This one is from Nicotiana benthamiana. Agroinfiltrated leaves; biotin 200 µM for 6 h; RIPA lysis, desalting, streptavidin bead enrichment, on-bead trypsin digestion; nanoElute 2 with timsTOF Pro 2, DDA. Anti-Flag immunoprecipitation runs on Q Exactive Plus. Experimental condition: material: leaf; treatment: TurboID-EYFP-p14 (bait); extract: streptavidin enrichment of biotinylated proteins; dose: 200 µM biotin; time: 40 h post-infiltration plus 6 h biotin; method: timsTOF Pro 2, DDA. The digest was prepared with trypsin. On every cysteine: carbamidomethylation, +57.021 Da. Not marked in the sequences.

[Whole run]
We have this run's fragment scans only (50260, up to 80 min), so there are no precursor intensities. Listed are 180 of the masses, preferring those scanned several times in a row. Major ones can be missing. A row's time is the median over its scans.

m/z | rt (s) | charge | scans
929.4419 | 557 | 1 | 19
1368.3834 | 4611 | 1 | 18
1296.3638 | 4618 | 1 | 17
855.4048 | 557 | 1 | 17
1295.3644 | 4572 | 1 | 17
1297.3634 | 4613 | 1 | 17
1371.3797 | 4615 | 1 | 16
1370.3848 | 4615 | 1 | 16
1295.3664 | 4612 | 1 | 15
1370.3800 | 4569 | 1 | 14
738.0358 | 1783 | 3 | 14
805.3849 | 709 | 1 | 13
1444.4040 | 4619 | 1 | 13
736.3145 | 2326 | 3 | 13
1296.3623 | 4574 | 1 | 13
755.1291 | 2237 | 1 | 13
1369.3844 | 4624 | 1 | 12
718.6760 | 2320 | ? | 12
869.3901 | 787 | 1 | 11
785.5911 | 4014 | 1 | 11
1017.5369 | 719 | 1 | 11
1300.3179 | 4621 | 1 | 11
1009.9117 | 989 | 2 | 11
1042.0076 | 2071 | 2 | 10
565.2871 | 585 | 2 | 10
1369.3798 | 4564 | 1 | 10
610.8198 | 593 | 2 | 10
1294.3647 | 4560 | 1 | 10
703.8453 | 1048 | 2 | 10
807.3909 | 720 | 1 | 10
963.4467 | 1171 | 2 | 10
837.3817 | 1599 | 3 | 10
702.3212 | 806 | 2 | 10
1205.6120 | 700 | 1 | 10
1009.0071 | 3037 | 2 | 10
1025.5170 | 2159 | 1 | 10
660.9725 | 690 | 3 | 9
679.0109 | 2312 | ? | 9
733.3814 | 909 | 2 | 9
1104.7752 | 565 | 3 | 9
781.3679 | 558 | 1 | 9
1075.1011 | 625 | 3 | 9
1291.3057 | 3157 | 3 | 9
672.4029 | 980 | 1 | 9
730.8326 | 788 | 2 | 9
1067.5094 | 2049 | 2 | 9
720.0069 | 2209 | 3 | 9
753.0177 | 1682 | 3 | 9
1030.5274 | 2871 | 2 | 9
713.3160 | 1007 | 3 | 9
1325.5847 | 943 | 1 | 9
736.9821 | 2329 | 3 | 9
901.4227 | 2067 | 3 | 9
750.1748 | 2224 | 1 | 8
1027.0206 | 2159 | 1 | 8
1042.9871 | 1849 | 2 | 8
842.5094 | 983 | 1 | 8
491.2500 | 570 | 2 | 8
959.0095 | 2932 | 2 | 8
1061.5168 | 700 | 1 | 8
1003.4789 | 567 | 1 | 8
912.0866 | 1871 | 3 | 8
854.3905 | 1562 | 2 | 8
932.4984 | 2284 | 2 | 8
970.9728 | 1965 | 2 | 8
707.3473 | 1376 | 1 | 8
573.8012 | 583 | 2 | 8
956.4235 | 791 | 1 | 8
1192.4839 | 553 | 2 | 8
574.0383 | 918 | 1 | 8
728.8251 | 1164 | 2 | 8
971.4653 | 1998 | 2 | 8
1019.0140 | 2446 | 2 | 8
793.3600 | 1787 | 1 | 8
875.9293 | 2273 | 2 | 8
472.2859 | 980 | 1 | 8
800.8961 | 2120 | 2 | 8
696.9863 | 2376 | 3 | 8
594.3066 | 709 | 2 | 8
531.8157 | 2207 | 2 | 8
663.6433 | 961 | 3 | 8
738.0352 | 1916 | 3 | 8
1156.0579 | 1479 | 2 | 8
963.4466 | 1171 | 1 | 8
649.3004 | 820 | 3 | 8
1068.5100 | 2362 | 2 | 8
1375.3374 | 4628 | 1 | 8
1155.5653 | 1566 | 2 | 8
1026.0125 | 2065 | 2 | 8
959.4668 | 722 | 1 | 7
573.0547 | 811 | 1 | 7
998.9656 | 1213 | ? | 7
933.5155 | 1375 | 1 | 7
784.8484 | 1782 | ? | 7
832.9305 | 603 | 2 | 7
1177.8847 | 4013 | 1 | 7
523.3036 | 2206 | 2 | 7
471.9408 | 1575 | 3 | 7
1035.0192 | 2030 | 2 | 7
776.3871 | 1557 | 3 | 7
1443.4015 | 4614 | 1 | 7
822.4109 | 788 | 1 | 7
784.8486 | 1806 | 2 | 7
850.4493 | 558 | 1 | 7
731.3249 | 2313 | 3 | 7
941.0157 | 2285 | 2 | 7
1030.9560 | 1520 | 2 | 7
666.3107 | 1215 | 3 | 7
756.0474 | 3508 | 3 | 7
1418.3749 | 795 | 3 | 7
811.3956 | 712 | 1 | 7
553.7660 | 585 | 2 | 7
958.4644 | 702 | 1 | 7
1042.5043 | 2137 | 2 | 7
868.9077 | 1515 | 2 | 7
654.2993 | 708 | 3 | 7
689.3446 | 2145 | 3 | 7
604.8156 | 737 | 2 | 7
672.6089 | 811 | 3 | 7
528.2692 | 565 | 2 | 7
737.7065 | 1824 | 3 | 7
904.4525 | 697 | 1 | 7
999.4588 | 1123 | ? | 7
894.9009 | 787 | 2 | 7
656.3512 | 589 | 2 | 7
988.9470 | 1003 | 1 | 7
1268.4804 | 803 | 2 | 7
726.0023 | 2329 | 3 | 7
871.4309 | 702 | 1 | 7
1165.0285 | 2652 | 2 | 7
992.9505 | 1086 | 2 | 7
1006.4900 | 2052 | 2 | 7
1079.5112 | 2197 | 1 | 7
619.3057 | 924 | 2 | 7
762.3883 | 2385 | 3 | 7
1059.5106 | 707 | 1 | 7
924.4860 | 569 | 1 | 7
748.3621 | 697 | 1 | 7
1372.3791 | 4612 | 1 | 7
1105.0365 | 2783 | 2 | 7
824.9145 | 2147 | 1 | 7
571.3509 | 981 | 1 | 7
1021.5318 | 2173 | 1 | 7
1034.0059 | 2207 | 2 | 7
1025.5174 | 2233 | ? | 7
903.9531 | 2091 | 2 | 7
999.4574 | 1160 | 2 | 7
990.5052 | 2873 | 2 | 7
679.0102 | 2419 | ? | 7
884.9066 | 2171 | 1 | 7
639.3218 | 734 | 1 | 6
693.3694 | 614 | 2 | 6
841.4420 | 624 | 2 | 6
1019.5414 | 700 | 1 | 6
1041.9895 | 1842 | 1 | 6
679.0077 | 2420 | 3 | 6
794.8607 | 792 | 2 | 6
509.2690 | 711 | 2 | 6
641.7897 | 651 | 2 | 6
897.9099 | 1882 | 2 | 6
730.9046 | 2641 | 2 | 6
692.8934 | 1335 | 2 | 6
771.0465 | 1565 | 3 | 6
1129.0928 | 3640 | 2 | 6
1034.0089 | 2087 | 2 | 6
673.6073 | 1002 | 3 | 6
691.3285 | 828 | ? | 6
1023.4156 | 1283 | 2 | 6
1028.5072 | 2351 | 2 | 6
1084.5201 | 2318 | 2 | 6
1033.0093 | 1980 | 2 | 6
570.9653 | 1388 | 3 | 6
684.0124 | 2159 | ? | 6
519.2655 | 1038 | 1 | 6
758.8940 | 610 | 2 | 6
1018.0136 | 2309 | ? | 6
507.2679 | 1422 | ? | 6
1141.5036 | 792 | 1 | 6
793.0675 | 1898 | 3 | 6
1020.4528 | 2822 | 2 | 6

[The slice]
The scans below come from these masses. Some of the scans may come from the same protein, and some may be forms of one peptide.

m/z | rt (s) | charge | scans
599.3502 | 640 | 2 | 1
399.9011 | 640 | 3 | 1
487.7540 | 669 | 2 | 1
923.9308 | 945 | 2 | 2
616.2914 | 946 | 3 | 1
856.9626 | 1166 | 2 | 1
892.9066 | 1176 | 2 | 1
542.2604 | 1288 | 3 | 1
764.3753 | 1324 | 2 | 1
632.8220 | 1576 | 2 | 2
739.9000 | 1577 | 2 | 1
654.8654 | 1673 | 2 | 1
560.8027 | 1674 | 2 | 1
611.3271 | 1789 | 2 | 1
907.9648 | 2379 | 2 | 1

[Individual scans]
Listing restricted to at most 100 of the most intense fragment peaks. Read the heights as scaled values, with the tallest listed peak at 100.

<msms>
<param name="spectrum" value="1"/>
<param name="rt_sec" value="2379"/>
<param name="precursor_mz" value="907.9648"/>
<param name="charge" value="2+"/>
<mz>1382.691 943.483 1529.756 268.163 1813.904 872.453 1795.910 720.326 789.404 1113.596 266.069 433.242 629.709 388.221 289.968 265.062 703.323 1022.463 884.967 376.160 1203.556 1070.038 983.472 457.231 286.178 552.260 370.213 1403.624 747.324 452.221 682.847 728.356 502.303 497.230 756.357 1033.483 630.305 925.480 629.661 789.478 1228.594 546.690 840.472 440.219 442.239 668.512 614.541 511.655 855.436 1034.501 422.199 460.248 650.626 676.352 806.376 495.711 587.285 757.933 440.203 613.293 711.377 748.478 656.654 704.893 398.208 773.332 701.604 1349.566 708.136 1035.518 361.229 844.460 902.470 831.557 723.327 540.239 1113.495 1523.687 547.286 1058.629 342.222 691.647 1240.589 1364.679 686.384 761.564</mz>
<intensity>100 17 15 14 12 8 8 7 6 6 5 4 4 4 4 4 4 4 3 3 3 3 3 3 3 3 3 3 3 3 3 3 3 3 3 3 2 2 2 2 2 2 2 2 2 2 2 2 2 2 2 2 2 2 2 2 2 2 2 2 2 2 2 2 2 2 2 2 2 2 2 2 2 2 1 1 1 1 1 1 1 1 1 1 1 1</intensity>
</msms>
Explained peaks:
- y5, 547.29
- y7 +EI, 789.40
- y9 +GP, 943.48
- y11 +GI, 1113.60
- y12 +D, 1228.59
- y14 +PG, 1382.69
- y15 +F, 1529.76
- b3 +ATL, 286.18
- b4 +F, 433.24
- b9, 872.45
- y9-H2O, 925.48
- y14-H2O, 1364.68
- y14-H2O²⁺, 682.85
- b3-H2O, 268.16
- a9, 844.46
Candidate sequences:
- ATLFPGDGIGPEIADSVR [0.90]

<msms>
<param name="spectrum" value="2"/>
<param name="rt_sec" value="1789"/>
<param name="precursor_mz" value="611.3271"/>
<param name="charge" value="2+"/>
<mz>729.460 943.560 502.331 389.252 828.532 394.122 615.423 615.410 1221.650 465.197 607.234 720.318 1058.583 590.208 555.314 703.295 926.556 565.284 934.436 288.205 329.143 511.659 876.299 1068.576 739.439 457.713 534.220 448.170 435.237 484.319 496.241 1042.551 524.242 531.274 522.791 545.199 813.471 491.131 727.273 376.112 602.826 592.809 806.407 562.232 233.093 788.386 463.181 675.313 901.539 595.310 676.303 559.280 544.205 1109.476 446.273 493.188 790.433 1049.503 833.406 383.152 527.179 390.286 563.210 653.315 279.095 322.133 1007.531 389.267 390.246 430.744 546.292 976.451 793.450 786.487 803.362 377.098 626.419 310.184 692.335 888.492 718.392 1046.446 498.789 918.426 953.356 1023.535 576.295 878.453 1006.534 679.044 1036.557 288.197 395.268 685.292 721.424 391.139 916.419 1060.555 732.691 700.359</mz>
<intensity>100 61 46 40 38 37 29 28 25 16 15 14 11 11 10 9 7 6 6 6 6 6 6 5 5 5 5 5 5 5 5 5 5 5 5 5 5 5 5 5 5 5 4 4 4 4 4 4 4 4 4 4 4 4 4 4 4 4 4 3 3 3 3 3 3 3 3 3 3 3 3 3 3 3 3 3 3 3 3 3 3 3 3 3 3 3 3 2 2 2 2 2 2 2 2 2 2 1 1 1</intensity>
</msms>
Explained peaks:
- y2 +IR, 288.21
- y3 +T, 389.25
- y4 +I, 502.33
- y5 +L, 615.42
- y6 +N, 729.46
- y7 +V, 828.53
- y8 +D, 943.56
- y9 +D, 1058.58
- b2 +YD, 279.10
- b3 +D, 394.12
- b4 +V, 493.19
- b5 +N, 607.23
- b6 +L, 720.32
- b7 +I, 833.41
- b8 +T, 934.44
- y4-H2O, 484.32
- b3-H2O, 376.11
- b5-NH3, 590.21
- b6-NH3, 703.30
- a4, 465.20
- precursor-NH3²⁺, 602.83
- precursor, 1221.65
- internal-DVN, 329.14
Candidate sequences:
- YDDVNLITIR [0.99]

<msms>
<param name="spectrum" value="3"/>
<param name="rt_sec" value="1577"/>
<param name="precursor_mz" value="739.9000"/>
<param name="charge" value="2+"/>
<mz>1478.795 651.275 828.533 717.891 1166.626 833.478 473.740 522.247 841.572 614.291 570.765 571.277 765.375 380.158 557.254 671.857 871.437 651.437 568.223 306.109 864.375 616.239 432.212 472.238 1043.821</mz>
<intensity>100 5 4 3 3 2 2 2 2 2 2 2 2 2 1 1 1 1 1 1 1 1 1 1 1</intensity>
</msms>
Relative to scan 2, the neutral mass is about 257.15 Da heavier. The peaks in common include scan 2's y7. Shifted by that mass: that scan's b3 to 651.28 (b5 here), b5 to 864.38 (b7 here).
Explained peaks:
- y7, 828.53
- b5, 651.28
- b7 +VN, 864.38
- precursor, 1478.80
Candidate sequences:
- TRYDDVNLITIR [0.60]
- another sequence or form [0.40]

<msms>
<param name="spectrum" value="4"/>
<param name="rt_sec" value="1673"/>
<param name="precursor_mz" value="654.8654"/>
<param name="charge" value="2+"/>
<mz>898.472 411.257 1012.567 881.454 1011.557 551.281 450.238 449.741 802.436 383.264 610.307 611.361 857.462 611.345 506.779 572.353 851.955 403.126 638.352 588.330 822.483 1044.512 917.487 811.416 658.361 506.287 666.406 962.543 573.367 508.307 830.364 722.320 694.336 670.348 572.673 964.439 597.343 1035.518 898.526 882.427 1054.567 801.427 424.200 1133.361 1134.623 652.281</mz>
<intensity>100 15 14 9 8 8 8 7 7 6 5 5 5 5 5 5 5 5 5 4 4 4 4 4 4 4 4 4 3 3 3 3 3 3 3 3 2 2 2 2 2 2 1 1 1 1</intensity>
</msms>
Explained peaks:
- y5, 572.35
- y7 +ND, 801.43
- y8 +P, 898.47
- y8²⁺, 449.74
- y9 +L, 1011.56
- y9²⁺, 506.29
- y11²⁺ +PI, 611.35
- b4, 411.26
- b5 +P, 508.31
- b11, 1134.62
- y6-NH3, 670.35
- y8-NH3, 881.45
- a4, 383.26
Candidate sequences:
- SPILPNDIGINR [0.99]

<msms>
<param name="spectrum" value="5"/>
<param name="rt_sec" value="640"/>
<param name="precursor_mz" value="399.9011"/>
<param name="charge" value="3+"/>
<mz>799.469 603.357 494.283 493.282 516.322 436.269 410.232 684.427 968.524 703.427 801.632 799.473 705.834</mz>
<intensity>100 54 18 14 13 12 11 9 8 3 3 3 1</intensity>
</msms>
Explained peaks:
- y5, 516.32
- y6 +S, 603.36
- y8 +PV, 799.47
- y10²⁺ +DA, 493.28
- y7-H2O, 684.43
- y10-NH3, 968.52
Candidate sequences:
- LVDAPVSGGVKR [0.90]

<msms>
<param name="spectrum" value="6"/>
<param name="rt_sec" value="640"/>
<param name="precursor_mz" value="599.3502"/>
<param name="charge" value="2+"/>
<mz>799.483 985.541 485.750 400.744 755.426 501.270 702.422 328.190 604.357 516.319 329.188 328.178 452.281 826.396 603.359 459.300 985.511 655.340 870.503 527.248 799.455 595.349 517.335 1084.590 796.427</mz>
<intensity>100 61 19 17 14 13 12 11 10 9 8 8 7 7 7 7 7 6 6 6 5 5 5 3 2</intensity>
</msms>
The same neutral mass as scan 5, at another charge and at about the same time. Recurring here: that scan's y5, y6 and y8.
Explained peaks:
- y4, 459.30
- y5 +G, 516.32
- y6 +S, 603.36
- y7 +V, 702.42
- y8 +P, 799.48
- y9 +A, 870.50
- y10 +D, 985.54
- y11 +V, 1084.59
- b3 +LVD, 328.19
- b6 +APV, 595.35
- b9 +SGG, 796.43
Candidate sequences:
- LVDAPVSGGVKR [0.99]

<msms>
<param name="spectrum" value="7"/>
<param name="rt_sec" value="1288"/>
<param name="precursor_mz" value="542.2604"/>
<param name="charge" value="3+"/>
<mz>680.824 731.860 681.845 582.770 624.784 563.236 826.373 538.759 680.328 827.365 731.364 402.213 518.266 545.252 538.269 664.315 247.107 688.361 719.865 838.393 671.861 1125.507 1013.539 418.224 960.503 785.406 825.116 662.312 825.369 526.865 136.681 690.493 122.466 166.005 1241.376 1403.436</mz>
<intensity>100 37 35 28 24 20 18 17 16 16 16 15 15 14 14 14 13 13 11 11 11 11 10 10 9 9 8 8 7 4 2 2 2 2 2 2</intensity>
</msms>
Explained peaks:
- y5, 563.24
- y6 +V, 662.31
- y7 +Y, 825.37
- y9²⁺ +IH, 538.27
- y12²⁺ +IGD, 680.82
- y13²⁺ +T, 731.36
- b2-H2O, 247.11
Candidate sequences:
- YTIGDIHYVADSDR [0.90]

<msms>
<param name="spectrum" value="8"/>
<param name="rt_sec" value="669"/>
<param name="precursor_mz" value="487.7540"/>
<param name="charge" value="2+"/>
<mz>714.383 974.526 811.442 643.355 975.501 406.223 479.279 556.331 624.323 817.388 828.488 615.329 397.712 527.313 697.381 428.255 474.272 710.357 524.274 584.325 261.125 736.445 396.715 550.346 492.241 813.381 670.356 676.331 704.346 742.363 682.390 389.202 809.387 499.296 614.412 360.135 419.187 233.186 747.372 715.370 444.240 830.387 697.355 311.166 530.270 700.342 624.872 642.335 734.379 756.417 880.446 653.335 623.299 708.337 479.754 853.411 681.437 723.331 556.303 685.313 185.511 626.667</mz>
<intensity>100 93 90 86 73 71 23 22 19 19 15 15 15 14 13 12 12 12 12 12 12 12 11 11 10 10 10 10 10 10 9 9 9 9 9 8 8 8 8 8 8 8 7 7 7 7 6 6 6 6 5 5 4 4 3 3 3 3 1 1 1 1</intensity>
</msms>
Explained peaks:
- y4, 499.30
- y5 +G, 556.33
- y6 +S, 643.36
- y7 +A, 714.38
- y8 +P, 811.44
- y8²⁺, 406.22
- b2 +YP, 261.13
- b4 +AS, 419.19
- y7-NH3, 697.36
- y8-NH3²⁺, 397.71
Candidate sequences:
- YPASGPNLR [0.50]
- YPASGPNIR [0.50]
The I/L forms fit the peaks equally well.

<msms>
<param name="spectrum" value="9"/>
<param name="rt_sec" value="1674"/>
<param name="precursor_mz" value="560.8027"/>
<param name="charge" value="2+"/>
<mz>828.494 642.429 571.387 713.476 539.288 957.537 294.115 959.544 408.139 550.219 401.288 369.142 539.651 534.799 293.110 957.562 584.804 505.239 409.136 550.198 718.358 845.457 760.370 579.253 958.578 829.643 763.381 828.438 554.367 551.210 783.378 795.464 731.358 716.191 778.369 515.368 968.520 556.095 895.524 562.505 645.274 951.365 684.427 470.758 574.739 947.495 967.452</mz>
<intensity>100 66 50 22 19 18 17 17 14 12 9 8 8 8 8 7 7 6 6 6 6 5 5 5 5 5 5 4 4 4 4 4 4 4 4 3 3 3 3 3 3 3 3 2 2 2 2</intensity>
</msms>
Explained peaks:
- y3 +LLR, 401.29
- y5 +GI, 571.39
- y6 +A, 642.43
- y7 +A, 713.48
- y8 +D, 828.49
- y9 +E, 957.54
- b2 +YE, 293.11
- b3 +D, 408.14
- b5 +AA, 550.22
- y5-NH3, 554.37
- y9-NH3²⁺, 470.76
Candidate sequences:
- YEDAAGILLR [0.99]

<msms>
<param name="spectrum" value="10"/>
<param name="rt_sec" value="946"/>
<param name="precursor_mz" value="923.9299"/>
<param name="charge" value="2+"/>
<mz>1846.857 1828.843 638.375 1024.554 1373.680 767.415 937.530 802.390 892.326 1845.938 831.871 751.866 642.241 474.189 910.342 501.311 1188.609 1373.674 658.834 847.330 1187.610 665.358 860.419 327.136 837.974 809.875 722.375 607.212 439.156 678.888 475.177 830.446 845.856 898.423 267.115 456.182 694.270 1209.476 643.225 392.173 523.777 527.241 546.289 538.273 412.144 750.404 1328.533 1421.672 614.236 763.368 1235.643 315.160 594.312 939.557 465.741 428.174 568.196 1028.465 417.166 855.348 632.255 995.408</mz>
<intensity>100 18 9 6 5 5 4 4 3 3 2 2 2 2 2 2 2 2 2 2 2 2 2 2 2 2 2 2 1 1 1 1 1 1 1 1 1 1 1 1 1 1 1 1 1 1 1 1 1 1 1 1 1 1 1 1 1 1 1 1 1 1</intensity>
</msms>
Explained peaks:
- y4, 501.31
- y5 +H, 638.38
- y6 +E, 767.42
- y8 +GL, 937.53
- y9 +S, 1024.55
- y10 +Y, 1187.61
- y10²⁺, 594.31
- y11²⁺ +E, 658.83
- y12 +G, 1373.68
- y13²⁺ +E, 751.87
- y14²⁺ +T, 802.39
- b8, 910.34
- b6-H2O, 642.24
- b6-NH3, 643.23
- b8-H2O, 892.33
- b12-H2O, 1328.53
- precursor, 1846.86
- y10 iso1, 1188.61
Candidate sequences:
- ENTEGEYSGLEHQVVR [0.99]

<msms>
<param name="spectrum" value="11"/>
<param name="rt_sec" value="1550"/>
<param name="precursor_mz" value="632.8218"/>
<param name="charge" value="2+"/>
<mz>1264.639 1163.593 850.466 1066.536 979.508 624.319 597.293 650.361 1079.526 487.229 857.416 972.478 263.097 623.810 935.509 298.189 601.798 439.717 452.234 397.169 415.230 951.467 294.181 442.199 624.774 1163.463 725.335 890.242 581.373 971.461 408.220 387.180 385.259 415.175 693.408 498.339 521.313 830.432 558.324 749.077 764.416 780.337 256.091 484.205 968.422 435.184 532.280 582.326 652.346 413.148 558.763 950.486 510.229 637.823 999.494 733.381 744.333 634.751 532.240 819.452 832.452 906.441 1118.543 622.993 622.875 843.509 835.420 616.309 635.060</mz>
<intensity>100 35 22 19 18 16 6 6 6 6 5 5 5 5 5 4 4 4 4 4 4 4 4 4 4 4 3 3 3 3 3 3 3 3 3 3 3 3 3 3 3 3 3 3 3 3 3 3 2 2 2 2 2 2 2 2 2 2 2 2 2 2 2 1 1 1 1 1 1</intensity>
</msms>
Explained peaks:
- y2 +FK, 294.18
- y3 +N, 408.22
- y4 +I, 521.31
- y5 +E, 650.36
- y7 +SL, 850.47
- y8 +E, 979.51
- y9 +S, 1066.54
- y10 +P, 1163.59
- b4, 415.18
- b7 +SLE, 744.33
- b8 +I, 857.42
- b9 +N, 971.46
- b10 +F, 1118.54
- y7-H2O, 832.45
- b4-H2O, 397.17
- b5-H2O, 484.21
- b6-H2O, 597.29
- precursor-H2O²⁺, 623.81
- precursor-NH3²⁺, 624.32
- precursor, 1264.64
Candidate sequences:
- TPSESLEINFK [0.99]

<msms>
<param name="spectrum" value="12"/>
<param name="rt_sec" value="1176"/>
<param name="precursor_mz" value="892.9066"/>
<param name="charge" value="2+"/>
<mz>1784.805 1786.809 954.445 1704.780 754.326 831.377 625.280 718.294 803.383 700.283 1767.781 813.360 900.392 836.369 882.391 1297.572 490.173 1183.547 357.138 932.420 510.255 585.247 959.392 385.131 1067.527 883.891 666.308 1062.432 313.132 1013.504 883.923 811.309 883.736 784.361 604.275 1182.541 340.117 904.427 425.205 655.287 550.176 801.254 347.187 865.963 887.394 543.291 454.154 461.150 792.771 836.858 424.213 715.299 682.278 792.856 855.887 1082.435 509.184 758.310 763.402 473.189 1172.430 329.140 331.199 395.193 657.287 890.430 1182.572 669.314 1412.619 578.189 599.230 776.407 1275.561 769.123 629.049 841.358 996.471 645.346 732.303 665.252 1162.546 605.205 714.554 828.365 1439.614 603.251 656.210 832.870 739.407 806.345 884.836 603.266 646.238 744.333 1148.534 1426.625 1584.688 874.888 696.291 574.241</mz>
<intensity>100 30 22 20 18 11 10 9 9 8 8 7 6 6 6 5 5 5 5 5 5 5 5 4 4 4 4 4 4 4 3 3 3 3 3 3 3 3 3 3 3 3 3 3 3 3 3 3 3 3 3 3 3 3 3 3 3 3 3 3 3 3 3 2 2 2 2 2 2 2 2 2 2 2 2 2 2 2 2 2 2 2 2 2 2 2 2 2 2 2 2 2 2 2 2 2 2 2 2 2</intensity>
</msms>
Explained peaks:
- y3 +EAK, 347.19
- y4 +Y, 510.26
- y5 +D, 625.28
- y6 +E, 754.33
- y8 +TV, 954.45
- y9 +L, 1067.53
- y10 +D, 1182.54
- y11 +D, 1297.57
- y12 +E, 1426.63
- y14 +GT, 1584.69
- y14²⁺, 792.86
- y15²⁺ +S, 836.37
- b6, 603.27
- b7 +D, 718.29
- b8 +L, 831.38
- b9 +T, 932.42
- b12 +VED, 1275.56
- b6-H2O, 585.25
- b7-H2O, 700.28
- b8-H2O, 813.36
- a8, 803.38
- a9, 904.43
- precursor-H2O²⁺, 883.89
- precursor, 1784.81
- internal-TEDD, 461.15
- internal-EDDL, 473.19
Candidate sequences:
- LSGTEDDLTVEDYEAK [0.99]

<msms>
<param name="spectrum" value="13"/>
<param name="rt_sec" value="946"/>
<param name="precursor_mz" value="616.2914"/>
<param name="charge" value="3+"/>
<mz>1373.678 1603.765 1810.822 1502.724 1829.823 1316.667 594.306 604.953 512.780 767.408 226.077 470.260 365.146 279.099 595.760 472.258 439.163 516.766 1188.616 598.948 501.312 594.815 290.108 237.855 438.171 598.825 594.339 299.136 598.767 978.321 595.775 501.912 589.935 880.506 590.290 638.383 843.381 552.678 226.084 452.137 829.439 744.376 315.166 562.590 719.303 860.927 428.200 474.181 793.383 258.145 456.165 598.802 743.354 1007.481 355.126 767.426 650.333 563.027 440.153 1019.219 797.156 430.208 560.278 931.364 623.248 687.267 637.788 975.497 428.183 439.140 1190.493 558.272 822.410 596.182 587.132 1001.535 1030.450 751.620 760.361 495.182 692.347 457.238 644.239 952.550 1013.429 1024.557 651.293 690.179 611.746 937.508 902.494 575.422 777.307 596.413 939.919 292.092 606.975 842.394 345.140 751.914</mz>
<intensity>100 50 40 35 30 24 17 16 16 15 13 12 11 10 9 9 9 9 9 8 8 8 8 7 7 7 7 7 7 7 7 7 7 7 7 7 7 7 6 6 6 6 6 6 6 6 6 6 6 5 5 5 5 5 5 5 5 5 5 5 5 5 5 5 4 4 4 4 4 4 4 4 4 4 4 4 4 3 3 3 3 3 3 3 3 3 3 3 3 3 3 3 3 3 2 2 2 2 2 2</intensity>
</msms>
The same neutral mass as scan 10, at another charge and at about the same time. Recurring here: that scan's y4, y5, y6, y9, y10²⁺ and y12.
Explained peaks:
- y4, 501.31
- y5 +H, 638.38
- y6 +E, 767.41
- y7 +L, 880.51
- y8 +G, 937.51
- y9 +S, 1024.56
- y9²⁺, 512.78
- y10²⁺ +Y, 594.31
- y11 +E, 1316.67
- y12 +G, 1373.68
- y13 +E, 1502.72
- y14 +T, 1603.77
- b3 +ENT, 345.14
- b4 +E, 474.18
- y11-NH3²⁺, 650.33
- y13-NH3²⁺, 743.35
- y14-H2O²⁺, 793.38
- b2-H2O, 226.08
- b4-H2O, 456.17
- internal-SGL, 258.15
Candidate sequences:
- ENTEGEYSGLEHQVVR [0.99]

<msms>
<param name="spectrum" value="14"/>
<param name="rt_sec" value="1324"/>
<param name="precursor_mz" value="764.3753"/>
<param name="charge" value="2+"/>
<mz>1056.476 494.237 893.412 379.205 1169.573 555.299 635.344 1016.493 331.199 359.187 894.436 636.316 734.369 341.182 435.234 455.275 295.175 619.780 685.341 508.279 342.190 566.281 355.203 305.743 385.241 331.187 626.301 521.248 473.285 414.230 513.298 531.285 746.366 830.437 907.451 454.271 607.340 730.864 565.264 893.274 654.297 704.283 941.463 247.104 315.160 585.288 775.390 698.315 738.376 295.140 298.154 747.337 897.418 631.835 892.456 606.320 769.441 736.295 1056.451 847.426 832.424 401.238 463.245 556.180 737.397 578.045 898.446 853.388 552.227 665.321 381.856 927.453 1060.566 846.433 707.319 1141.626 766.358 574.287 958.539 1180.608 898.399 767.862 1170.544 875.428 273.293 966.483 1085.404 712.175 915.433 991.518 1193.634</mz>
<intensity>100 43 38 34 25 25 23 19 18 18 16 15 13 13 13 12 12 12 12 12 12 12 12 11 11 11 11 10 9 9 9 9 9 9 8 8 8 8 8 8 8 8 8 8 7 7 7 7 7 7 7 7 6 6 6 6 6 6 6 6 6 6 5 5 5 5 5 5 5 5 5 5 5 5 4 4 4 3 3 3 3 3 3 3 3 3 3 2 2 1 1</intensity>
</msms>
Explained peaks:
- y3 +GFR, 379.21
- y4 +N[+0.9840], 494.24
- y5 +A, 565.26
- y6 +A, 636.32
- y8 +EQ, 893.41
- y9 +Y, 1056.48
- y10 +L, 1169.57
- y10²⁺, 585.29
- y12²⁺ +TV, 685.34
- b4, 359.19
- b6 +LY, 635.34
- b8 +EQ, 892.46
- y7-NH3, 747.34
- y11-NH3²⁺, 626.30
- b4-H2O, 341.18
- b5-H2O, 454.27
- b7-H2O, 746.37
- b8-NH3, 875.43
- b10-H2O, 1016.49
- a4, 331.20
Candidate sequences:
- SATVLYEQAAN[+0.9840]GFR [0.99]

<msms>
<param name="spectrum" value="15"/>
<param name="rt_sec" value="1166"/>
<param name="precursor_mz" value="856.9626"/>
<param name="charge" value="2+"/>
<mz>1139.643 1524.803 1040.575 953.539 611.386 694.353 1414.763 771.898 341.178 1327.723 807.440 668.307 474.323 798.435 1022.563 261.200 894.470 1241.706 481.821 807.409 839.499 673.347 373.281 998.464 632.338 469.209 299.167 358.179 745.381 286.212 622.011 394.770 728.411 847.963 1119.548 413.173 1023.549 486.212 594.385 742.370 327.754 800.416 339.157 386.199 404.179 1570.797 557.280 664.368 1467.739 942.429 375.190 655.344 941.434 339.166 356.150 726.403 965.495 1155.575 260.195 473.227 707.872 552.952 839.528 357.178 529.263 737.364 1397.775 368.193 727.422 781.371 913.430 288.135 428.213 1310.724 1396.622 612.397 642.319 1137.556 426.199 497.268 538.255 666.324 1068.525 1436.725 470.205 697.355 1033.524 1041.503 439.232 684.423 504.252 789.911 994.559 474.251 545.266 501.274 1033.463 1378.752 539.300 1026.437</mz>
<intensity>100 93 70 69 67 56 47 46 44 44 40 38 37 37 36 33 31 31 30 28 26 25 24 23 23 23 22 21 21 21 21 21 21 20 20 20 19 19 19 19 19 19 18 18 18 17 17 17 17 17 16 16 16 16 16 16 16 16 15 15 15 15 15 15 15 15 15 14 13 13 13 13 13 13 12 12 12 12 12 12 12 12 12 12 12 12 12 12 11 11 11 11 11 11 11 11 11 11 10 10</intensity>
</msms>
Explained peaks:
- y2 +IK, 260.20
- y3 +I, 373.28
- y4 +T, 474.32
- y5 +H, 611.39
- y6 +D, 726.40
- y7 +L, 839.50
- y8 +N, 953.54
- y9 +S, 1040.58
- y10 +V, 1139.64
- y12 +ST, 1327.72
- y12²⁺, 664.37
- y13 +S, 1414.76
- y13²⁺, 707.87
- y14²⁺ +Q, 771.90
- y15²⁺ +A, 807.44
- b3 +VAQ, 299.17
- b4 +S, 386.20
- b5 +S, 473.23
- b7 +TV, 673.35
- y9-H2O, 1022.56
- y9-NH3, 1023.55
- y14-H2O, 1524.80
- y15-H2O²⁺, 798.44
- b4-H2O, 368.19
- b7-H2O, 655.34
- b8-H2O, 742.37
- b14-NH3, 1436.73
- precursor-H2O²⁺, 847.96
- internal-QSST, 404.18
Candidate sequences:
- VAQSSTVSNLDHTIIK [0.99]

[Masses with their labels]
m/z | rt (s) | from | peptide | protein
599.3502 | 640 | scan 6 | LVDAPVSGGVKR | Uncharacterized protein LOC104223642 isoform X1 (A0A1U7WFJ3)
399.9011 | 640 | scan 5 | LVDAPVSGGVKR | Uncharacterized protein LOC104223642 isoform X1 (A0A1U7WFJ3)
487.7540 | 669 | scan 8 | YPASGPNLR (I or L uncertain) | Uncharacterized protein LOC104223642 isoform X1 (A0A1U7WFJ3)
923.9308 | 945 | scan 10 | ENTEGEYSGLEHQVVR | 3-isopropylmalate dehydrogenase, chloroplastic (A0A1U7XHC8)
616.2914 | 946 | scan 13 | ENTEGEYSGLEHQVVR | 3-isopropylmalate dehydrogenase, chloroplastic (A0A1U7XHC8)
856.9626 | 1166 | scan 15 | VAQSSTVSNLDHTIIK | Gamma-soluble NSF attachment protein (A0A1U7XYD1)
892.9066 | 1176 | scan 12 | LSGTEDDLTVEDYEAK | Uncharacterized protein LOC104223642 isoform X1 (A0A1U7WFJ3)
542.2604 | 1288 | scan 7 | YTIGDIHYVADSDR | Uncharacterized protein LOC104223642 isoform X1 (A0A1U7WFJ3)
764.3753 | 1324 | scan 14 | SATVLYEQAAN[+0.9840]GFR | Gamma-soluble NSF attachment protein (A0A1U7XYD1)
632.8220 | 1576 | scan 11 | TPSESLEINFK | Uncharacterized protein LOC104223642 isoform X1 (A0A1U7WFJ3)
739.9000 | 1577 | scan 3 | TRYDDVNLITIR (uncertain) | 3-isopropylmalate dehydrogenase, chloroplastic (A0A1U7XHC8), if the peptide is right
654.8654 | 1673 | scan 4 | SPILPNDIGINR | Uncharacterized protein LOC104223642 isoform X1 (A0A1U7WFJ3)
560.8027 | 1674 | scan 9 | YEDAAGILLR | Gamma-soluble NSF attachment protein (A0A1U7XYD1)
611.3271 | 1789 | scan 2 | YDDVNLITIR | 3-isopropylmalate dehydrogenase, chloroplastic (A0A1U7XHC8)
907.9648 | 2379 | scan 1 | ATLFPGDGIGPEIADSVR | 3-isopropylmalate dehydrogenase, chloroplastic (A0A1U7XHC8)

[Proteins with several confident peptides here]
- Scans 1, 2, 10 and 13: 3 peptides of 3-isopropylmalate dehydrogenase, chloroplastic (LOC104234078, A0A1U7XHC8, Nicotiana sylvestris). These scans cover residues 36-53 and 139-164 of its 364 residues. Scan 3 may belong here too.
- Scans 4, 5, 6, 7, 8, 11 and 12: 6 peptides of Uncharacterized protein LOC104223642 isoform X1 (LOC104223642, A0A1U7WFJ3, Nicotiana sylvestris). These scans cover residues 443-454, 778-791, 905-916, 999-1009, 1234-1249 and 1279-1287 of its 1379 residues.
- Scans 9, 14 and 15: 3 peptides of Gamma-soluble NSF attachment protein (LOC104243487, A0A1U7XYD1, Nicotiana sylvestris). These scans cover residues 29-42, 166-175 and 249-264 of its 295 residues.